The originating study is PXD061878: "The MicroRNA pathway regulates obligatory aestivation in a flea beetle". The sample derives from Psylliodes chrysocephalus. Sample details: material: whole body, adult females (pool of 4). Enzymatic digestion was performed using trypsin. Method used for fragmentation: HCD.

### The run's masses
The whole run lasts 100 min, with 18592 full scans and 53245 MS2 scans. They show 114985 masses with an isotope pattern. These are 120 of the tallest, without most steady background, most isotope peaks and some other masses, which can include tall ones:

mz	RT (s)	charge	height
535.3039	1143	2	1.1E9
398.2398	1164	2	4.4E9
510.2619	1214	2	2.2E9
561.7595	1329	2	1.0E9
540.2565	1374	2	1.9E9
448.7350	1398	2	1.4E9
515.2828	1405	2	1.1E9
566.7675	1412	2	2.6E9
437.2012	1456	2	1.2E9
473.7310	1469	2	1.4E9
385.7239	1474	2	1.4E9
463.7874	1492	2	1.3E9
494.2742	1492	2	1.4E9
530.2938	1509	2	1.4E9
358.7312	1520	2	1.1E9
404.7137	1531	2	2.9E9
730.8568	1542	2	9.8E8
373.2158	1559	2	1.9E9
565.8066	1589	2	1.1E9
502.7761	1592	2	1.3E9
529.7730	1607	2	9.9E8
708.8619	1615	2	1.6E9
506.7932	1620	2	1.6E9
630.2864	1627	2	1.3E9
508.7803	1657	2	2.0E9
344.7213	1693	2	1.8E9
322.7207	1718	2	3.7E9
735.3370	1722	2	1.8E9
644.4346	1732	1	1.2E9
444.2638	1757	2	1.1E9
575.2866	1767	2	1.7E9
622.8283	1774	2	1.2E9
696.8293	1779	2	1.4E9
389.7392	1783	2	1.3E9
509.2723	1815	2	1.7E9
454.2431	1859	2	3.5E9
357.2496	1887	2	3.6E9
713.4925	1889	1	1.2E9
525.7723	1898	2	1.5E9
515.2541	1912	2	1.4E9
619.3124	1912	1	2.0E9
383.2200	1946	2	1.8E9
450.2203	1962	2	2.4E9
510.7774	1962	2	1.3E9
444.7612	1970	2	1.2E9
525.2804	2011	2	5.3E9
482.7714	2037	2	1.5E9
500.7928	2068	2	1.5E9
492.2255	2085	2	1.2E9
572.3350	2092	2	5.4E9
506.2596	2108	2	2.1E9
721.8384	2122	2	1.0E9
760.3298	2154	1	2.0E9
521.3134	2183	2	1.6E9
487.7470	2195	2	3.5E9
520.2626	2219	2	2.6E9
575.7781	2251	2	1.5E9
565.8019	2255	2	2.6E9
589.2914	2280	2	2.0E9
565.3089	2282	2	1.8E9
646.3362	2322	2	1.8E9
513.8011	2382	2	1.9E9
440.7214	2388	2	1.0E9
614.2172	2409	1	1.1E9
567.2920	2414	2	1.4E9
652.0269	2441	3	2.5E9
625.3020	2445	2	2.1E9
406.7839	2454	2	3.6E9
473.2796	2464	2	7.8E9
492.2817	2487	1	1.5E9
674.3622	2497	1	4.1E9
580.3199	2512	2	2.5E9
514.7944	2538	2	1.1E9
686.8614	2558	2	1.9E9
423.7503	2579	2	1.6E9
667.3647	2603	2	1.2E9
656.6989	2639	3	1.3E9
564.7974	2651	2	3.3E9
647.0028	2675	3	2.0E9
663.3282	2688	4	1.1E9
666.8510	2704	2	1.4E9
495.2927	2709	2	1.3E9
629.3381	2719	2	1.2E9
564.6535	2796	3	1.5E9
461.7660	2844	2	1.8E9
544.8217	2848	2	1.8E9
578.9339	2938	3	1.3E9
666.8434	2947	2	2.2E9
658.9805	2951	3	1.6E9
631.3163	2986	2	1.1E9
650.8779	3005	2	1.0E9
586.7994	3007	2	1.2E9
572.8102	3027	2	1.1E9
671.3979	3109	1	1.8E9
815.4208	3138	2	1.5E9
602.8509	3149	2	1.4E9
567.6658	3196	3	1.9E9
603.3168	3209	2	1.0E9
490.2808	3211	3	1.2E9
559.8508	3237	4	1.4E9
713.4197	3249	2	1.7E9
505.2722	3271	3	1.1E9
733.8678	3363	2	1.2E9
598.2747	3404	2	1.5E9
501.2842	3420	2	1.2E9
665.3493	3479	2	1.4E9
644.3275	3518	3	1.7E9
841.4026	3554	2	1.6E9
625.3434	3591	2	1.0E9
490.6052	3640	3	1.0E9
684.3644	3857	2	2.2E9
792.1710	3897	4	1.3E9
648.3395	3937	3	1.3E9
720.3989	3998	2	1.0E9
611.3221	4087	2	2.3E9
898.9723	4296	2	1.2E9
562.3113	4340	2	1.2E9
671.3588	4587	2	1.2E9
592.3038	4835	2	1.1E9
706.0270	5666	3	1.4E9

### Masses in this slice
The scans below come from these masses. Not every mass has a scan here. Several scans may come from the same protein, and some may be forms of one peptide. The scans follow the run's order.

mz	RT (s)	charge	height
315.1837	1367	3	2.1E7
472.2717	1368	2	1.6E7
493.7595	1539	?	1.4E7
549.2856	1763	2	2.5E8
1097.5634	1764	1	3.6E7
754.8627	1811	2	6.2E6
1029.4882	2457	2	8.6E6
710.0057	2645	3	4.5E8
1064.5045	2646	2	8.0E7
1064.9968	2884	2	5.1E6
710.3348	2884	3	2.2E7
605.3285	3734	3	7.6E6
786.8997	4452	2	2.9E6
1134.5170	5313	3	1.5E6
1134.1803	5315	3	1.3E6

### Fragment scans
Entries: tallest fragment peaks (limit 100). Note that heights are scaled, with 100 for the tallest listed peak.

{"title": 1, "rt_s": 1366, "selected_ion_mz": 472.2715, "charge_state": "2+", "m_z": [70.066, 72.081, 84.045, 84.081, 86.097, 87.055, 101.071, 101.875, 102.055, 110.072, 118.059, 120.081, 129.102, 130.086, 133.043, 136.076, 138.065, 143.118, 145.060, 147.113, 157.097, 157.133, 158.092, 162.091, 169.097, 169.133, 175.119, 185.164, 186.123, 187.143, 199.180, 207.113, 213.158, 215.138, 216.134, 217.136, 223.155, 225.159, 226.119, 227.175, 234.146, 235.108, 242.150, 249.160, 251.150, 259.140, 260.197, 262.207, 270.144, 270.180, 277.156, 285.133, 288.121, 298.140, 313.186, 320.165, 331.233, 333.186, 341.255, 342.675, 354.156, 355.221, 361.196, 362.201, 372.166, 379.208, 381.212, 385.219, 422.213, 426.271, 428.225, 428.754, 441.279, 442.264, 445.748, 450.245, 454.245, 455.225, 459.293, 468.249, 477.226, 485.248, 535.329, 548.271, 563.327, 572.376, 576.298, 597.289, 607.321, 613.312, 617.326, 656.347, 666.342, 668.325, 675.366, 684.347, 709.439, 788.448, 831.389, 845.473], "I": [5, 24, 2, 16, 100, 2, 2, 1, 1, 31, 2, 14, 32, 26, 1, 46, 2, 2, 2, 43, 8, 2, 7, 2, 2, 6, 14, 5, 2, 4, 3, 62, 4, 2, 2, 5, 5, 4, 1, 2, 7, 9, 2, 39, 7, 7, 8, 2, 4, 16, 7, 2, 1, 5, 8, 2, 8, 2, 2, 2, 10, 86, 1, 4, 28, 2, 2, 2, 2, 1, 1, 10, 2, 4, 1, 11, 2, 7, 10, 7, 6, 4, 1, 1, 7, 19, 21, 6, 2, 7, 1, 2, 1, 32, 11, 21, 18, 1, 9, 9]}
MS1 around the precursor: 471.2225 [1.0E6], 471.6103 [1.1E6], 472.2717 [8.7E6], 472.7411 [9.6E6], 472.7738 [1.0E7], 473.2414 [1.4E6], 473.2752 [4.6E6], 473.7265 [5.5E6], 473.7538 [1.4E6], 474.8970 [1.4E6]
Peptide call: SFHIQAIK
Conf.: confident, 99%
From: Lysosomal Pro-X carboxypeptidase (PSYICH_LOCUS10000, A0A9P0CWU0)
Identified fragments: 147.113 y1, 260.197 y2, 331.233 y3, 459.293 y4, 572.376 y5, 709.439 y6, 355.221 y6++, 428.754 y7++, 235.108 b2, 372.166 b3, 485.248 b4, 613.312 b5, 684.347 b6, 342.675 b6++, 129.102 y1-H2O, 130.086 y1-NH3, 441.279 y4-H2O, 442.264 y4-NH3, 354.156 b3-H2O, 666.342 b6-H2O, 207.113 a2, 656.347 a6, 223.155 internal HI-CO, 242.150 internal IQ, 251.150 internal HI, 285.133 internal FH, 313.186 internal IQA, 379.208 internal HIQ, 426.271 internal IQAI, 450.245 internal HIQA, 84.045 immonium Q-NH3, 84.081 immonium K-NH3, 86.097 immonium L/I, 101.071 immonium Q, 110.072 immonium H, 120.081 immonium F
Looks chimeric with: VGLVVDQSK (2+, m/z 472.78): 157.097 b2, 234.146 y2, 270.180 b3, 362.201 y3, 576.298 y5, 675.366 y6, 788.448 y7, 845.473 y8

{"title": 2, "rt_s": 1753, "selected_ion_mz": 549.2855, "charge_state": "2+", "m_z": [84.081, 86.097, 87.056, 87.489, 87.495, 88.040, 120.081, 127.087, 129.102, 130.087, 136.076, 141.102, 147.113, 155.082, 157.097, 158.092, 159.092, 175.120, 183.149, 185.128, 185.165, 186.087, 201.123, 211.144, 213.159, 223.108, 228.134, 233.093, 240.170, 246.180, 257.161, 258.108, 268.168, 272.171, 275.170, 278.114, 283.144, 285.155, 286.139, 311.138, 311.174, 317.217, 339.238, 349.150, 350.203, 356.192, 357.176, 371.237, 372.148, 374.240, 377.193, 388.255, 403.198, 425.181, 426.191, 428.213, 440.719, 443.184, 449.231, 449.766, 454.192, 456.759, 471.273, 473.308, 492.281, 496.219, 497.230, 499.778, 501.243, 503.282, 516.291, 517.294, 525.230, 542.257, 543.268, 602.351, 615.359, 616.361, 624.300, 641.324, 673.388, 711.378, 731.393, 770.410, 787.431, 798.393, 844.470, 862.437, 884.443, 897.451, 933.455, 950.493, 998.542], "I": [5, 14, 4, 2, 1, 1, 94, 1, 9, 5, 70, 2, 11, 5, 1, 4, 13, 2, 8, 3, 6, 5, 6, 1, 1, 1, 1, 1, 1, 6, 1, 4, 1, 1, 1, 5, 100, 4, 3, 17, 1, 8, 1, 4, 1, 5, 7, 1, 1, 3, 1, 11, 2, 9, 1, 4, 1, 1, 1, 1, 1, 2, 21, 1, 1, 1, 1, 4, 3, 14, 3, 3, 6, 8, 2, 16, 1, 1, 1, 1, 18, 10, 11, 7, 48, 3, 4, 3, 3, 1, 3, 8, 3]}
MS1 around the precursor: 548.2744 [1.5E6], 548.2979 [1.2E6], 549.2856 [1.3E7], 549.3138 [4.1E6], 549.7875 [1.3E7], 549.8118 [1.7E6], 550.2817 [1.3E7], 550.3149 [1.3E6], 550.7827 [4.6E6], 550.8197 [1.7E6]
Peptide call: FYNAVDAAVK
Conf.: confident, 99%
From: Uncharacterized protein (PSYICH_LOCUS2365, A0A9P0CK82)
Identified fragments: 147.113 y1, 246.180 y2, 317.217 y3, 388.255 y4, 503.282 y5, 602.351 y6, 673.388 y7, 787.431 y8, 950.493 y9, 311.138 b2, 425.181 b3, 496.219 b4, 129.102 y1-H2O, 130.087 y1-NH3, 770.410 y8-NH3, 283.144 a2, 158.092 internal NA-CO, 186.087 internal NA, 258.108 internal DAA, 278.114 internal YN, 285.155 internal NAV, 286.139 internal AVD, 349.150 internal YNA, 357.176 internal AVDA, 84.081 immonium K-NH3, 87.056 immonium N, 88.040 immonium D, 120.081 immonium F, 136.076 immonium Y

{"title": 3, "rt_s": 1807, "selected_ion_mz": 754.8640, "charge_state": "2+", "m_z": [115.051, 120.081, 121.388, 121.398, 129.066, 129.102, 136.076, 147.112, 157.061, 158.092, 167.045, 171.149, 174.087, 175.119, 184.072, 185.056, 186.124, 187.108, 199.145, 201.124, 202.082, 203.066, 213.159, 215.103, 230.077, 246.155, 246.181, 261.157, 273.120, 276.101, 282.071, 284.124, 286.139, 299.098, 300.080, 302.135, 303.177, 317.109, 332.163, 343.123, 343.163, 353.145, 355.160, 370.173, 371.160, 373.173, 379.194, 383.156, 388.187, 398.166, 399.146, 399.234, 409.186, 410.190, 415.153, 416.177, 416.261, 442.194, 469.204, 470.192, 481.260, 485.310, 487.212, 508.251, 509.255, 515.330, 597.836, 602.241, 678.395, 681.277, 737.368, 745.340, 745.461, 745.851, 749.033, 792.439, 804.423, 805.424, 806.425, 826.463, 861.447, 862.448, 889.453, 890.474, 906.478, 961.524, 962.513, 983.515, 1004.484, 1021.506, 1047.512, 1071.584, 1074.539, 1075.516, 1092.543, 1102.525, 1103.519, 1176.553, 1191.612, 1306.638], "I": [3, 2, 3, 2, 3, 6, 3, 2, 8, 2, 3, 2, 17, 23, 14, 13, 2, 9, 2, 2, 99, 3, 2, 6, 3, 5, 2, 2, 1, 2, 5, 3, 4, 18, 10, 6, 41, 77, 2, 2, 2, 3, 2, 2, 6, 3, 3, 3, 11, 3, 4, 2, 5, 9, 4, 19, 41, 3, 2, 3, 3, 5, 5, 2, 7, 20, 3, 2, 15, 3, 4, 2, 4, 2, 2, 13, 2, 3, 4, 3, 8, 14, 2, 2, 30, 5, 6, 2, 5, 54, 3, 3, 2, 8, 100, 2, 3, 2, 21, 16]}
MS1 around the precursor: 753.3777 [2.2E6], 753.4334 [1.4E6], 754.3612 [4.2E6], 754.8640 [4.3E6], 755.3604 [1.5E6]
Peptide call: NSDVADNNYVLGAR as its M+1 isotope
Conf.: tentative, 60%
Alternative assignments: NSDVADNNYVIGAR as its M+1 isotope, tentative, 40%
From: Lysosomal Pro-X carboxypeptidase (PSYICH_LOCUS10000, A0A9P0CWU0)
Identified fragments for the leading candidate: 175.119 y1, 246.155 y2, 303.177 y3, 416.261 y4, 515.330 y5, 678.395 y6, 792.439 y7, 906.478 y8, 1021.506 y9, 1092.543 y10, 1191.612 y11, 1306.638 y12, 202.082 b2, 317.109 b3, 416.177 b4, 487.212 b5, 602.241 b6, 158.092 y1-NH3, 399.234 y4-NH3, 889.453 y8-NH3, 1004.484 y9-NH3, 1074.539 y10-H2O, 1075.516 y10-NH3, 184.072 b2-H2O, 185.056 b2-NH3, 299.098 b3-H2O, 300.080 b3-NH3, 398.166 b4-H2O, 399.146 b4-NH3, 469.204 b5-H2O, 470.192 b5-NH3, 174.087 a2, 745.851 p-NH3++, 129.066 internal GA, 187.108 internal DV-CO, 203.066 internal SD, 213.159 internal VL, 215.103 internal DV, 230.077 internal DN, 284.124 internal SDV-H2O, 286.139 internal DVA, 302.135 internal SDV, 373.173 internal SDVA, 136.076 immonium Y

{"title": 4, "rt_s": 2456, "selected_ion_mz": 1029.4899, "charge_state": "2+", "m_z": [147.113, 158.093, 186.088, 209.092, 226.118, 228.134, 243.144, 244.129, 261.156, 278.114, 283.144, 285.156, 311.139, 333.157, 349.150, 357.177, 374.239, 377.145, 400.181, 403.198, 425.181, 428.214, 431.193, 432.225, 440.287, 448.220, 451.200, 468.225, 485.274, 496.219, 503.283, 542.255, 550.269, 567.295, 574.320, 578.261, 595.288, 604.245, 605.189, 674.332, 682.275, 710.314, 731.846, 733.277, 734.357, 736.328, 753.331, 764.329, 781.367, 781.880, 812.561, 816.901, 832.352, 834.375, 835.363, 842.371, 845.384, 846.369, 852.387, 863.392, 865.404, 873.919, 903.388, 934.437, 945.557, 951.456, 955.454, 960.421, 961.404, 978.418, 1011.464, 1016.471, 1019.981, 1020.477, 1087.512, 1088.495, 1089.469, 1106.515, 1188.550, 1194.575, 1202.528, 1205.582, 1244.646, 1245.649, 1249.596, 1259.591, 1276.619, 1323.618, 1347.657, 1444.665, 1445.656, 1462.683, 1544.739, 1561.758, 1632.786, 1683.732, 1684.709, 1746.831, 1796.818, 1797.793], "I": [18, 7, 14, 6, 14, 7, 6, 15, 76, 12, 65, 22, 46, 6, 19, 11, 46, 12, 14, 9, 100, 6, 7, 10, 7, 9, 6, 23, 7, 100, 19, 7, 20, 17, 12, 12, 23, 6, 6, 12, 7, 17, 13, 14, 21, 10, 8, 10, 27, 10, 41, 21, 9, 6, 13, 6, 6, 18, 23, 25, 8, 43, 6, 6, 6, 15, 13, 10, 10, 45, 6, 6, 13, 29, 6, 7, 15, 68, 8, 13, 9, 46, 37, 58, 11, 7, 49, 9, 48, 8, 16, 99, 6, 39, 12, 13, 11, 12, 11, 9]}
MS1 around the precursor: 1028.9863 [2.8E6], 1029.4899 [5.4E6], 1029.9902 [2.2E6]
Peptide call: FYNAVDAAVKDEC[Carbamidomethyl]AELNK as its M+1 isotope
Conf.: confident, 99%
From: Uncharacterized protein (PSYICH_LOCUS2365, A0A9P0CK82)
Identified fragments: 147.113 y1, 261.156 y2, 374.239 y3, 503.283 y4, 574.320 y5, 734.357 y6, 863.392 y7, 978.418 y8, 1106.515 y9, 1205.582 y10, 1276.619 y11, 1347.657 y12, 674.332 y12++, 1462.683 y13, 731.846 y13++, 1561.758 y14, 1632.786 y15, 816.901 y15++, 1746.831 y16, 873.919 y16++, 955.454 y17++, 311.139 b2, 425.181 b3, 496.219 b4, 595.288 b5, 710.314 b6, 852.387 b8, 951.456 b9, 1194.575 b11, 1323.618 b12, 1683.732 b15, 842.371 b15++, 1796.818 b16, 243.144 y2-H2O, 244.129 y2-NH3, 485.274 y4-H2O, 845.384 y7-H2O, 846.369 y7-NH3, 1088.495 y9-H2O, 1188.550 y10-NH3, 1259.591 y11-NH3, 1444.665 y13-H2O, 1445.656 y13-NH3, 865.404 y16-NH3++, 578.261 b5-NH3, 764.329 b7-NH3, 834.375 b8-H2O, 835.363 b8-NH3, 934.437 b9-NH3, 283.144 a2, 468.225 a4, 567.295 a5, 1019.981 p-H2O++, 1020.477 p-NH3++, 158.093 internal NA-CO, 186.088 internal NA, 228.134 internal LN, 278.114 internal YN, 285.156 internal NAV, 349.150 internal YNA, 357.177 internal ELN, 400.181 internal NAVD, 428.214 internal AELN, 448.220 internal YNAV

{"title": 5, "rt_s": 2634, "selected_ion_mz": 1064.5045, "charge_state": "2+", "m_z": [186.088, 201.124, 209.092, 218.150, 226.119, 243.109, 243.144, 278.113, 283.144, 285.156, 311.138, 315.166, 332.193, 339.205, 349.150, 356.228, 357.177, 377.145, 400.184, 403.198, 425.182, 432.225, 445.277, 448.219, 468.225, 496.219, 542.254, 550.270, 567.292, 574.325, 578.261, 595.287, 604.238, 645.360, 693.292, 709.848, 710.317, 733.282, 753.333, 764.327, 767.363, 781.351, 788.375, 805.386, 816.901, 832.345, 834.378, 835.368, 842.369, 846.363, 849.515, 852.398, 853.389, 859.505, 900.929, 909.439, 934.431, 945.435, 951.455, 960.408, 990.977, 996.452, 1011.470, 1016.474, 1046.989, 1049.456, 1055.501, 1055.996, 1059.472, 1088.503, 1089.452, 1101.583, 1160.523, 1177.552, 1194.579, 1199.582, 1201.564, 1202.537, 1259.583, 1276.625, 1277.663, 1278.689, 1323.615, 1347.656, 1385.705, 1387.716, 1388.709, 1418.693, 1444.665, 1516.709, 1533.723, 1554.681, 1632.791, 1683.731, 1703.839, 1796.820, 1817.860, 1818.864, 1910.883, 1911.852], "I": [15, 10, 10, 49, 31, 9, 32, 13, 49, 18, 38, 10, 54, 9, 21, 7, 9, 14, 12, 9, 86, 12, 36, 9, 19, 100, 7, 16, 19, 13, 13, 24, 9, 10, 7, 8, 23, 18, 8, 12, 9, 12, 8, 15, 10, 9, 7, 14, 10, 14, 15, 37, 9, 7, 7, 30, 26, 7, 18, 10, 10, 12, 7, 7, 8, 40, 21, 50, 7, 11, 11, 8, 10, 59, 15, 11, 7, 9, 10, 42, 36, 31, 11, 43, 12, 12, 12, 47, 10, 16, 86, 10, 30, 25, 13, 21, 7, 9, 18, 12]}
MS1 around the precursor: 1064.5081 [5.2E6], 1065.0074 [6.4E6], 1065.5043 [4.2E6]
Against scan 2, the neutral mass is about 1030.44 Da heavier. Recurring here: scan 2's b2, b3 and b4. Moved by the same mass: scan 2's y1 to 1177.552 (y10 here), y2 to 1276.625 (y11 here), y3 to 1347.656 (y12 here), y4 to 1418.693 (y13 here), y5 to 1533.723 (y14 here).
Peptide call: FYNAVDAAVKDEC[Carbamidomethyl]AELNKA
Conf.: confident, 99%
From: Uncharacterized protein (PSYICH_LOCUS2365, A0A9P0CK82)
Identified fragments: 218.150 y2, 332.193 y3, 445.277 y4, 574.325 y5, 645.360 y6, 805.386 y7, 934.431 y8, 1049.456 y9, 1177.552 y10, 1276.625 y11, 1347.656 y12, 1418.693 y13, 709.848 y13++, 1533.723 y14, 767.363 y14++, 1632.791 y15, 816.901 y15++, 1703.839 y16, 1817.860 y17, 909.439 y17++, 990.977 y18++, 311.138 b2, 425.182 b3, 496.219 b4, 595.287 b5, 710.317 b6, 781.351 b7, 951.455 b9, 1194.579 b11, 1323.615 b12, 1554.681 b14, 1683.731 b15, 842.369 b15++, 1796.820 b16, 201.124 y2-NH3, 315.166 y3-NH3, 1160.523 y10-NH3, 1259.583 y11-NH3, 900.929 y17-NH3++, 578.261 b5-NH3, 693.292 b6-NH3, 764.327 b7-NH3, 834.378 b8-H2O, 835.368 b8-NH3, 1011.470 b18-NH3++, 283.144 a2, 468.225 a4, 567.292 a5, 1055.501 p-H2O++, 1055.996 p-NH3++, 186.088 internal NA, 243.144 internal NK, 278.113 internal YN, 285.156 internal NAV, 349.150 internal YNA, 356.228 internal LNK, 357.177 internal ELN, 400.184 internal NAVD, 448.219 internal YNAV, 1818.864 y17 iso1

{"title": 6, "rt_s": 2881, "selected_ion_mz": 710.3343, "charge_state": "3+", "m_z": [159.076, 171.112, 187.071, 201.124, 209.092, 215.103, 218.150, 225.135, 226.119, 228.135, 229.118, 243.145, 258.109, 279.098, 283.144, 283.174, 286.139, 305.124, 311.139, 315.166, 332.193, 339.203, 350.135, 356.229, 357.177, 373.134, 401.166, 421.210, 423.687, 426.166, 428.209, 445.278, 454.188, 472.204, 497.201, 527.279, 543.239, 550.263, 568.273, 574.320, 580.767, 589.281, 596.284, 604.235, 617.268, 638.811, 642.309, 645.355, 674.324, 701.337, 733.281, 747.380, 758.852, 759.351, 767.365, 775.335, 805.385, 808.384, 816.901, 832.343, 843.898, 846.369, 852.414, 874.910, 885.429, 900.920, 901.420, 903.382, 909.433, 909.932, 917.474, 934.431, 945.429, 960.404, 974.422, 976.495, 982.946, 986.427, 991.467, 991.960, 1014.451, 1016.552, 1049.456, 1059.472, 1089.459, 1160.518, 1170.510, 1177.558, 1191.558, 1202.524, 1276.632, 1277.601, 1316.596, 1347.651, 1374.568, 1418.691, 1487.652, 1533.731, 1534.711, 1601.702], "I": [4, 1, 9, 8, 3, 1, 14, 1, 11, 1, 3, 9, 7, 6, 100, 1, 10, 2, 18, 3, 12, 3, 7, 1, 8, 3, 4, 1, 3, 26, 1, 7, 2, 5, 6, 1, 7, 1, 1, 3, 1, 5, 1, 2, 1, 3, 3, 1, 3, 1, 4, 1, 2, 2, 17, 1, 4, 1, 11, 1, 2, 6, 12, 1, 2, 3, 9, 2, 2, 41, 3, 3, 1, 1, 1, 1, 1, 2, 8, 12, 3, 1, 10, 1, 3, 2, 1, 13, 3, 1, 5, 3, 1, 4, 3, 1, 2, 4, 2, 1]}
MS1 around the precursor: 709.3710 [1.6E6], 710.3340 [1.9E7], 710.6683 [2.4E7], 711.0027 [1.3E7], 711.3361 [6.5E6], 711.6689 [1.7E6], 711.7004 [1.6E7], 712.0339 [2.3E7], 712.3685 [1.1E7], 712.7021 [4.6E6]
Compared with scan 5, this peptide measures about 0.99 Da heavier. Shared peaks include scan 5's y9, y10, y11, y12, y13, y14, y14++ and y15++. Moved by the same mass, divided by the ion's charge: scan 5's b3 to 426.166, b4 to 497.201, y17++ to 909.932, y18++ to 991.467.
Peptide call: FYN[Deamidated]AVDAAVKDEC[Carbamidomethyl]AELNKA
Conf.: confident, 99%
From: Uncharacterized protein (PSYICH_LOCUS2365, A0A9P0CK82)
Identified fragments: 218.150 y2, 332.193 y3, 445.278 y4, 574.320 y5, 645.355 y6, 805.385 y7, 934.431 y8, 1049.456 y9, 1177.558 y10, 589.281 y10++, 1276.632 y11, 638.811 y11++, 1347.651 y12, 674.324 y12++, 1418.691 y13, 1533.731 y14, 767.365 y14++, 816.901 y15++, 852.414 y16++, 909.932 y17++, 991.467 y18++, 311.139 b2, 426.166 b3, 497.201 b4, 201.124 y2-NH3, 315.166 y3-NH3, 1160.518 y10-NH3, 580.767 y10-NH3++, 701.337 y13-NH3++, 758.852 y14-NH3++, 808.384 y15-NH3++, 843.898 y16-NH3++, 900.920 y17-H2O++, 901.420 y17-NH3++, 982.946 y18-NH3++, 283.144 a2, 159.076 internal N[Deamidated]A-CO, 171.112 internal AV, 187.071 internal N[Deamidated]A, 215.103 internal VD, 228.135 internal LN, 243.145 internal NK, 258.109 internal DAA, 279.098 internal YN[Deamidated], 286.139 internal N[Deamidated]AV, 350.135 internal YN[Deamidated]A, 356.229 internal LNK, 357.177 internal ELN, 401.166 internal N[Deamidated]AVD, 759.351 y14-NH3++ iso1, 991.960 y18++ iso1

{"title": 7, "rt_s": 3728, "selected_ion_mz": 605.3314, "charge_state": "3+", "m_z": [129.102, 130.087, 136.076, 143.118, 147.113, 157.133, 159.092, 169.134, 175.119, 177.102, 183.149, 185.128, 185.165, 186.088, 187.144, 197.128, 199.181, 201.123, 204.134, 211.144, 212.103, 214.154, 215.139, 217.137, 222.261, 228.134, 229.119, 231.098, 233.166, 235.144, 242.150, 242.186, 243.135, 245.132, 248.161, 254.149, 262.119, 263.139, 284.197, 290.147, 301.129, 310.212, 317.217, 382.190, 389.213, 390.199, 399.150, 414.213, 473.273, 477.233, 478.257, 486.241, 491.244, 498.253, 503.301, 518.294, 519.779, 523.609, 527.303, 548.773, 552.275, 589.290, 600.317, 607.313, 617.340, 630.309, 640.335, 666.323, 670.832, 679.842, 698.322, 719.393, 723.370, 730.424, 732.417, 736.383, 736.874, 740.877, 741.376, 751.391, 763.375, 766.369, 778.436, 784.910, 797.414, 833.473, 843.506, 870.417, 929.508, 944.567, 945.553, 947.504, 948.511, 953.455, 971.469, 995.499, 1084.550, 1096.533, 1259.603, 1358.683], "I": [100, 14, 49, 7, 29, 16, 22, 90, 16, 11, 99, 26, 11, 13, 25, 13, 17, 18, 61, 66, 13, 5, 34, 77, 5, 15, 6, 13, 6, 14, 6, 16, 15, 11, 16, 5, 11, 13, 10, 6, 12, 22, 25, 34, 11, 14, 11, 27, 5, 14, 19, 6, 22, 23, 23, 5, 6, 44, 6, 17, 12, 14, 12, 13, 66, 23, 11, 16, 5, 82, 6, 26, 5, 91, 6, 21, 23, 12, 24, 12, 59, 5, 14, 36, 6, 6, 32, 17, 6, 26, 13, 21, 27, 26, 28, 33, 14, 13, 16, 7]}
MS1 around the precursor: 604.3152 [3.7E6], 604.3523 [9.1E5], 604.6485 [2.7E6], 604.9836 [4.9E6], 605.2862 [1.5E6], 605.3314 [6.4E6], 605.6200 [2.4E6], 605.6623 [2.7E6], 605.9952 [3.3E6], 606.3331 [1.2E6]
Peptide call: LKGPEDTETLLNWLGK
Conf.: fairly confident, 90%
From: Lysosomal Pro-X carboxypeptidase (PSYICH_LOCUS10000, A0A9P0CWU0)
Identified fragments: 147.113 y1, 204.134 y2, 317.217 y3, 503.301 y4, 617.340 y5, 730.424 y6, 843.506 y7, 242.186 b2, 640.335 b6, 741.376 b7, 870.417 b8, 971.469 b9, 486.241 b9++, 1084.550 b10, 129.102 y1-H2O, 130.087 y1-NH3, 600.317 y5-NH3, 254.149 b5-H2O++, 723.370 b7-H2O, 953.455 b9-H2O, 477.233 b9-H2O++, 740.877 b13-NH3++, 797.414 b14-NH3++, 399.150 internal GPED, 414.213 internal LNW, 159.092 immonium W

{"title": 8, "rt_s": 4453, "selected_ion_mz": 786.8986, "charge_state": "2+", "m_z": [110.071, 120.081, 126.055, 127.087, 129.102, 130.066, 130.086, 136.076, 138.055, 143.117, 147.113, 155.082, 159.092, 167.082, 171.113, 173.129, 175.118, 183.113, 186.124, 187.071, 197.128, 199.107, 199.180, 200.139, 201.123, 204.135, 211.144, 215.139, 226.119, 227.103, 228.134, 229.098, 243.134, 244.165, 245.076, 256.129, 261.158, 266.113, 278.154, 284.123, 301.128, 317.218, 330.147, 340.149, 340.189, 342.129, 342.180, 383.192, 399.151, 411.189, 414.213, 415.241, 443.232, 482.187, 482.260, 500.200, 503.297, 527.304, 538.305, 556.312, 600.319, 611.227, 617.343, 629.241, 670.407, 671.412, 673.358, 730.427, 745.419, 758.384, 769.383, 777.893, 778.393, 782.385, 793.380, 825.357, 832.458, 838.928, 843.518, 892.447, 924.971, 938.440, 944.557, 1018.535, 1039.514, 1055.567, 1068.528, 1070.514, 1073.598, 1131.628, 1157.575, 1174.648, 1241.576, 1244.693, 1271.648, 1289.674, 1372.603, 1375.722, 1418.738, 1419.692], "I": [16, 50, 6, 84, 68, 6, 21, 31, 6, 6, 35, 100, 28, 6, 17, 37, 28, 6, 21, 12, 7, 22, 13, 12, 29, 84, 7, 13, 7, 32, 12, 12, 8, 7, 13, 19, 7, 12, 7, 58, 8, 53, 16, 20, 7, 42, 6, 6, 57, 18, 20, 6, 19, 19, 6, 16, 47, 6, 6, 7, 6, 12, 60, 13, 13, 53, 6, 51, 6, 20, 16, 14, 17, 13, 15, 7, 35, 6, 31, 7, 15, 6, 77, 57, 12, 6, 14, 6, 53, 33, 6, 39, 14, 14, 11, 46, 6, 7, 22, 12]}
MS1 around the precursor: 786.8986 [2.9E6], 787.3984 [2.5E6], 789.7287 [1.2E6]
Compared with scan 7, this peptide measures about 241.19 Da lighter. The peaks in common include scan 7's y1, y2, y3, y4, y5, y6 and y7. Moved by the same mass: that scan's b6 to 399.151 (b4 here), b8 to 629.241 (b6 here).
Peptide call: GPEDTETLLNWLGK
Conf.: confident, 99%
From: Lysosomal Pro-X carboxypeptidase (PSYICH_LOCUS10000, A0A9P0CWU0)
Identified fragments: 147.113 y1, 204.135 y2, 317.218 y3, 503.297 y4, 617.343 y5, 730.427 y6, 843.518 y7, 944.557 y8, 1073.598 y9, 1174.648 y10, 1289.674 y11, 758.384 y13++, 155.082 b2, 284.123 b3, 399.151 b4, 500.200 b5, 629.241 b6, 129.102 y1-H2O, 130.086 y1-NH3, 186.124 y2-H2O, 600.319 y5-NH3, 266.113 b3-H2O, 482.187 b5-H2O, 611.227 b6-H2O, 825.357 b8-H2O, 938.440 b9-H2O, 127.087 a2, 256.129 a3, 777.893 p-H2O++, 778.393 p-NH3++, 143.117 internal LG-CO, 171.113 internal LG, 197.128 internal TL-H2O, 199.107 internal PE-CO, 200.139 internal LN-CO, 215.139 internal TL, 227.103 internal PE, 228.134 internal LN, 245.076 internal ED, 301.128 internal NW, 342.129 internal PED, 414.213 internal LNW, 159.092 immonium W

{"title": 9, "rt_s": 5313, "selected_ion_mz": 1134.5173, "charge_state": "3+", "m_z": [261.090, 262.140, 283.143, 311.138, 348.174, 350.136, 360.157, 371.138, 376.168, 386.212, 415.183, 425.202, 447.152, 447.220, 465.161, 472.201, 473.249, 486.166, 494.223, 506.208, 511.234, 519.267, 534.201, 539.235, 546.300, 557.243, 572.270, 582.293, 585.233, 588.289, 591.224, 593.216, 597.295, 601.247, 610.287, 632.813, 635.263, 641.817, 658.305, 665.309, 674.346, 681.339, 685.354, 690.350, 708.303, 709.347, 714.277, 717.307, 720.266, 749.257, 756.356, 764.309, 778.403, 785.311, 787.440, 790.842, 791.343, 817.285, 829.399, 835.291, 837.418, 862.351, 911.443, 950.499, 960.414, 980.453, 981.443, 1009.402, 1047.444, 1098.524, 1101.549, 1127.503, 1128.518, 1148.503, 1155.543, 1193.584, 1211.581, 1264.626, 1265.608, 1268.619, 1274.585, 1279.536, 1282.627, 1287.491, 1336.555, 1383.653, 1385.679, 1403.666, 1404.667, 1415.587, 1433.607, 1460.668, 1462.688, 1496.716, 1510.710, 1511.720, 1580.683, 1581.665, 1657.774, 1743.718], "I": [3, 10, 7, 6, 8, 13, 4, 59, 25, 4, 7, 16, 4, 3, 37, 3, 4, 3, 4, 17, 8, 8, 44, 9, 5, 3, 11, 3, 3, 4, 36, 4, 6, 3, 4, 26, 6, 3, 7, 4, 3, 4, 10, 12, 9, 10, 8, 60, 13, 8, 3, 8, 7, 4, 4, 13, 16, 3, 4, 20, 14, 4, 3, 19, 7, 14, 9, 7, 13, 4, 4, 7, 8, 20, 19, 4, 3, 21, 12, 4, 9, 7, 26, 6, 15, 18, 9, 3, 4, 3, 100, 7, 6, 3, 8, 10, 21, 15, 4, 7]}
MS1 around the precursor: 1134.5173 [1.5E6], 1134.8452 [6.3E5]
Peptide call: YPYSVVGAISSSAPMFYFPGMTSC[Carbamidomethyl]DLFYDK as its M+1 isotope
Conf.: confident, 98%
From: Lysosomal Pro-X carboxypeptidase (PSYICH_LOCUS10000, A0A9P0CWU0)
Identified fragments: 262.140 y2, 425.202 y3, 572.270 y4, 685.354 y5, 960.414 y7, 1047.444 y8, 1148.503 y9, 1279.536 y10, 1336.555 y11, 1433.607 y12, 717.307 y12++, 1580.683 y13, 790.842 y13++, 1743.718 y14, 610.287 b5, 709.347 b6, 837.418 b8, 950.499 b9, 1211.581 b12, 1282.627 b13, 1510.710 b15, 1657.774 b16, 472.201 y7-NH3++, 1415.587 y12-H2O, 708.303 y12-H2O++, 1193.584 b12-H2O, 1264.626 b13-H2O, 582.293 a5, 1128.518 p-NH3+++, 376.168 internal PMF, 447.220 internal PYSV, 539.235 internal PMFY, 791.343 y13++ iso1, 1511.720 b15 iso1

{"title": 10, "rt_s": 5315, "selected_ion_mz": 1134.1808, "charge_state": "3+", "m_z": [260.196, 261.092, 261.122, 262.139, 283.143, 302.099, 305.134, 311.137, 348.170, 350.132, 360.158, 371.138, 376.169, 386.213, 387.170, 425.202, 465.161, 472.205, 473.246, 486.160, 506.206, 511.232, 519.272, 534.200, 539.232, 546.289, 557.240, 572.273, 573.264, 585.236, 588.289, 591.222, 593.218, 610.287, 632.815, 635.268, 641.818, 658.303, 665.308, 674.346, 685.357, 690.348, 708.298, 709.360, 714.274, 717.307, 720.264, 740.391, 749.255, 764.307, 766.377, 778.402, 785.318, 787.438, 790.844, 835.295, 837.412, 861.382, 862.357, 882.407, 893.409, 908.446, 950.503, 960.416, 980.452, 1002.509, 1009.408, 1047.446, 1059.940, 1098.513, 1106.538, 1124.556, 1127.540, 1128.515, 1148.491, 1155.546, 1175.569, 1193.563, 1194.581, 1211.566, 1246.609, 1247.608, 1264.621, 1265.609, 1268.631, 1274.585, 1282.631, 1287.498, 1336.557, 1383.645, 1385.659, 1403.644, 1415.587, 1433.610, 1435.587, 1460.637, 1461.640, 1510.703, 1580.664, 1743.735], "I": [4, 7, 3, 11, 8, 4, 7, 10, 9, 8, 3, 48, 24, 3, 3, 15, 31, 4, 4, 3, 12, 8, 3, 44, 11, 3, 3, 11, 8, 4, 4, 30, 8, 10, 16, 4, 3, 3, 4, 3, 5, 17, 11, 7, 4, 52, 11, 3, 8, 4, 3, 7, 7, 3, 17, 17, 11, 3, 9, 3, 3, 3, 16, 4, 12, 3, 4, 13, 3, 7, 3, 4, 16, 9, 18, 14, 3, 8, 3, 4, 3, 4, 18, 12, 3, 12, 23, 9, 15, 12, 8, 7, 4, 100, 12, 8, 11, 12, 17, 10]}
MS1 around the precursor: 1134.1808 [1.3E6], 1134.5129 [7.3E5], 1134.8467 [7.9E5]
Peptide call: YPYSVVGAISSSAPMFYFPGMTSC[Carbamidomethyl]DLFYDK
Conf.: confident, 99%
From: Lysosomal Pro-X carboxypeptidase (PSYICH_LOCUS10000, A0A9P0CWU0)
Identified fragments: 262.139 y2, 425.202 y3, 572.273 y4, 685.357 y5, 960.416 y7, 1047.446 y8, 1148.491 y9, 1336.557 y11, 1433.610 y12, 717.307 y12++, 1580.664 y13, 790.844 y13++, 1743.735 y14, 1059.940 y17++, 261.122 b2, 610.287 b5, 709.360 b6, 766.377 b7, 837.412 b8, 950.503 b9, 1124.556 b11, 1282.631 b13, 1510.703 b15, 472.205 y7-NH3++, 1415.587 y12-H2O, 708.298 y12-H2O++, 1106.538 b11-H2O, 1264.621 b13-H2O, 1128.515 p-NH3+++, 283.143 internal FY-CO, 311.137 internal FY, 376.169 internal PMF, 387.170 internal SAPM, 539.232 internal PMFY, 546.289 internal PYSVV

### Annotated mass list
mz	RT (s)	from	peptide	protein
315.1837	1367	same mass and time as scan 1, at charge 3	SFHIQAIK	Lysosomal Pro-X carboxypeptidase (A0A9P0CWU0)
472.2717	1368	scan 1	SFHIQAIK	Lysosomal Pro-X carboxypeptidase (A0A9P0CWU0)
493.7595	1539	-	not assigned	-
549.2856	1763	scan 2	FYNAVDAAVK	Uncharacterized protein (A0A9P0CK82)
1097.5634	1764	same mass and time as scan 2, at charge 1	FYNAVDAAVK	Uncharacterized protein (A0A9P0CK82)
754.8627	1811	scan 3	NSDVADNNYVLGAR as its M+1 isotope (I or L uncertain)	Lysosomal Pro-X carboxypeptidase (A0A9P0CWU0)
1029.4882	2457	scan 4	FYNAVDAAVKDEC[Carbamidomethyl]AELNK as its M+1 isotope	Uncharacterized protein (A0A9P0CK82)
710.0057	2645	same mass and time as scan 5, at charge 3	FYNAVDAAVKDEC[Carbamidomethyl]AELNKA	Uncharacterized protein (A0A9P0CK82)
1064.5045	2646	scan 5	FYNAVDAAVKDEC[Carbamidomethyl]AELNKA	Uncharacterized protein (A0A9P0CK82)
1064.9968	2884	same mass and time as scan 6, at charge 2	FYN[Deamidated]AVDAAVKDEC[Carbamidomethyl]AELNKA	Uncharacterized protein (A0A9P0CK82)
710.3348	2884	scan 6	FYN[Deamidated]AVDAAVKDEC[Carbamidomethyl]AELNKA	Uncharacterized protein (A0A9P0CK82)
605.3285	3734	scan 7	LKGPEDTETLLNWLGK	Lysosomal Pro-X carboxypeptidase (A0A9P0CWU0)
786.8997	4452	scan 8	GPEDTETLLNWLGK	Lysosomal Pro-X carboxypeptidase (A0A9P0CWU0)
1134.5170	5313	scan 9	YPYSVVGAISSSAPMFYFPGMTSC[Carbamidomethyl]DLFYDK as its M+1 isotope	Lysosomal Pro-X carboxypeptidase (A0A9P0CWU0)
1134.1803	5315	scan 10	YPYSVVGAISSSAPMFYFPGMTSC[Carbamidomethyl]DLFYDK	Lysosomal Pro-X carboxypeptidase (A0A9P0CWU0)

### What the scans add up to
- Scans 1, 3, 7, 8, 9 and 10: 5 peptides of Lysosomal Pro-X carboxypeptidase (PSYICH_LOCUS10000, A0A9P0CWU0). These scans cover residues 182-211, 258-273 and 453-474 of its 480 residues.
- Scans 2, 4, 5 and 6: 3 peptides of Uncharacterized protein (PSYICH_LOCUS2365, A0A9P0CK82). These scans cover residues 213-231 of its 231 residues.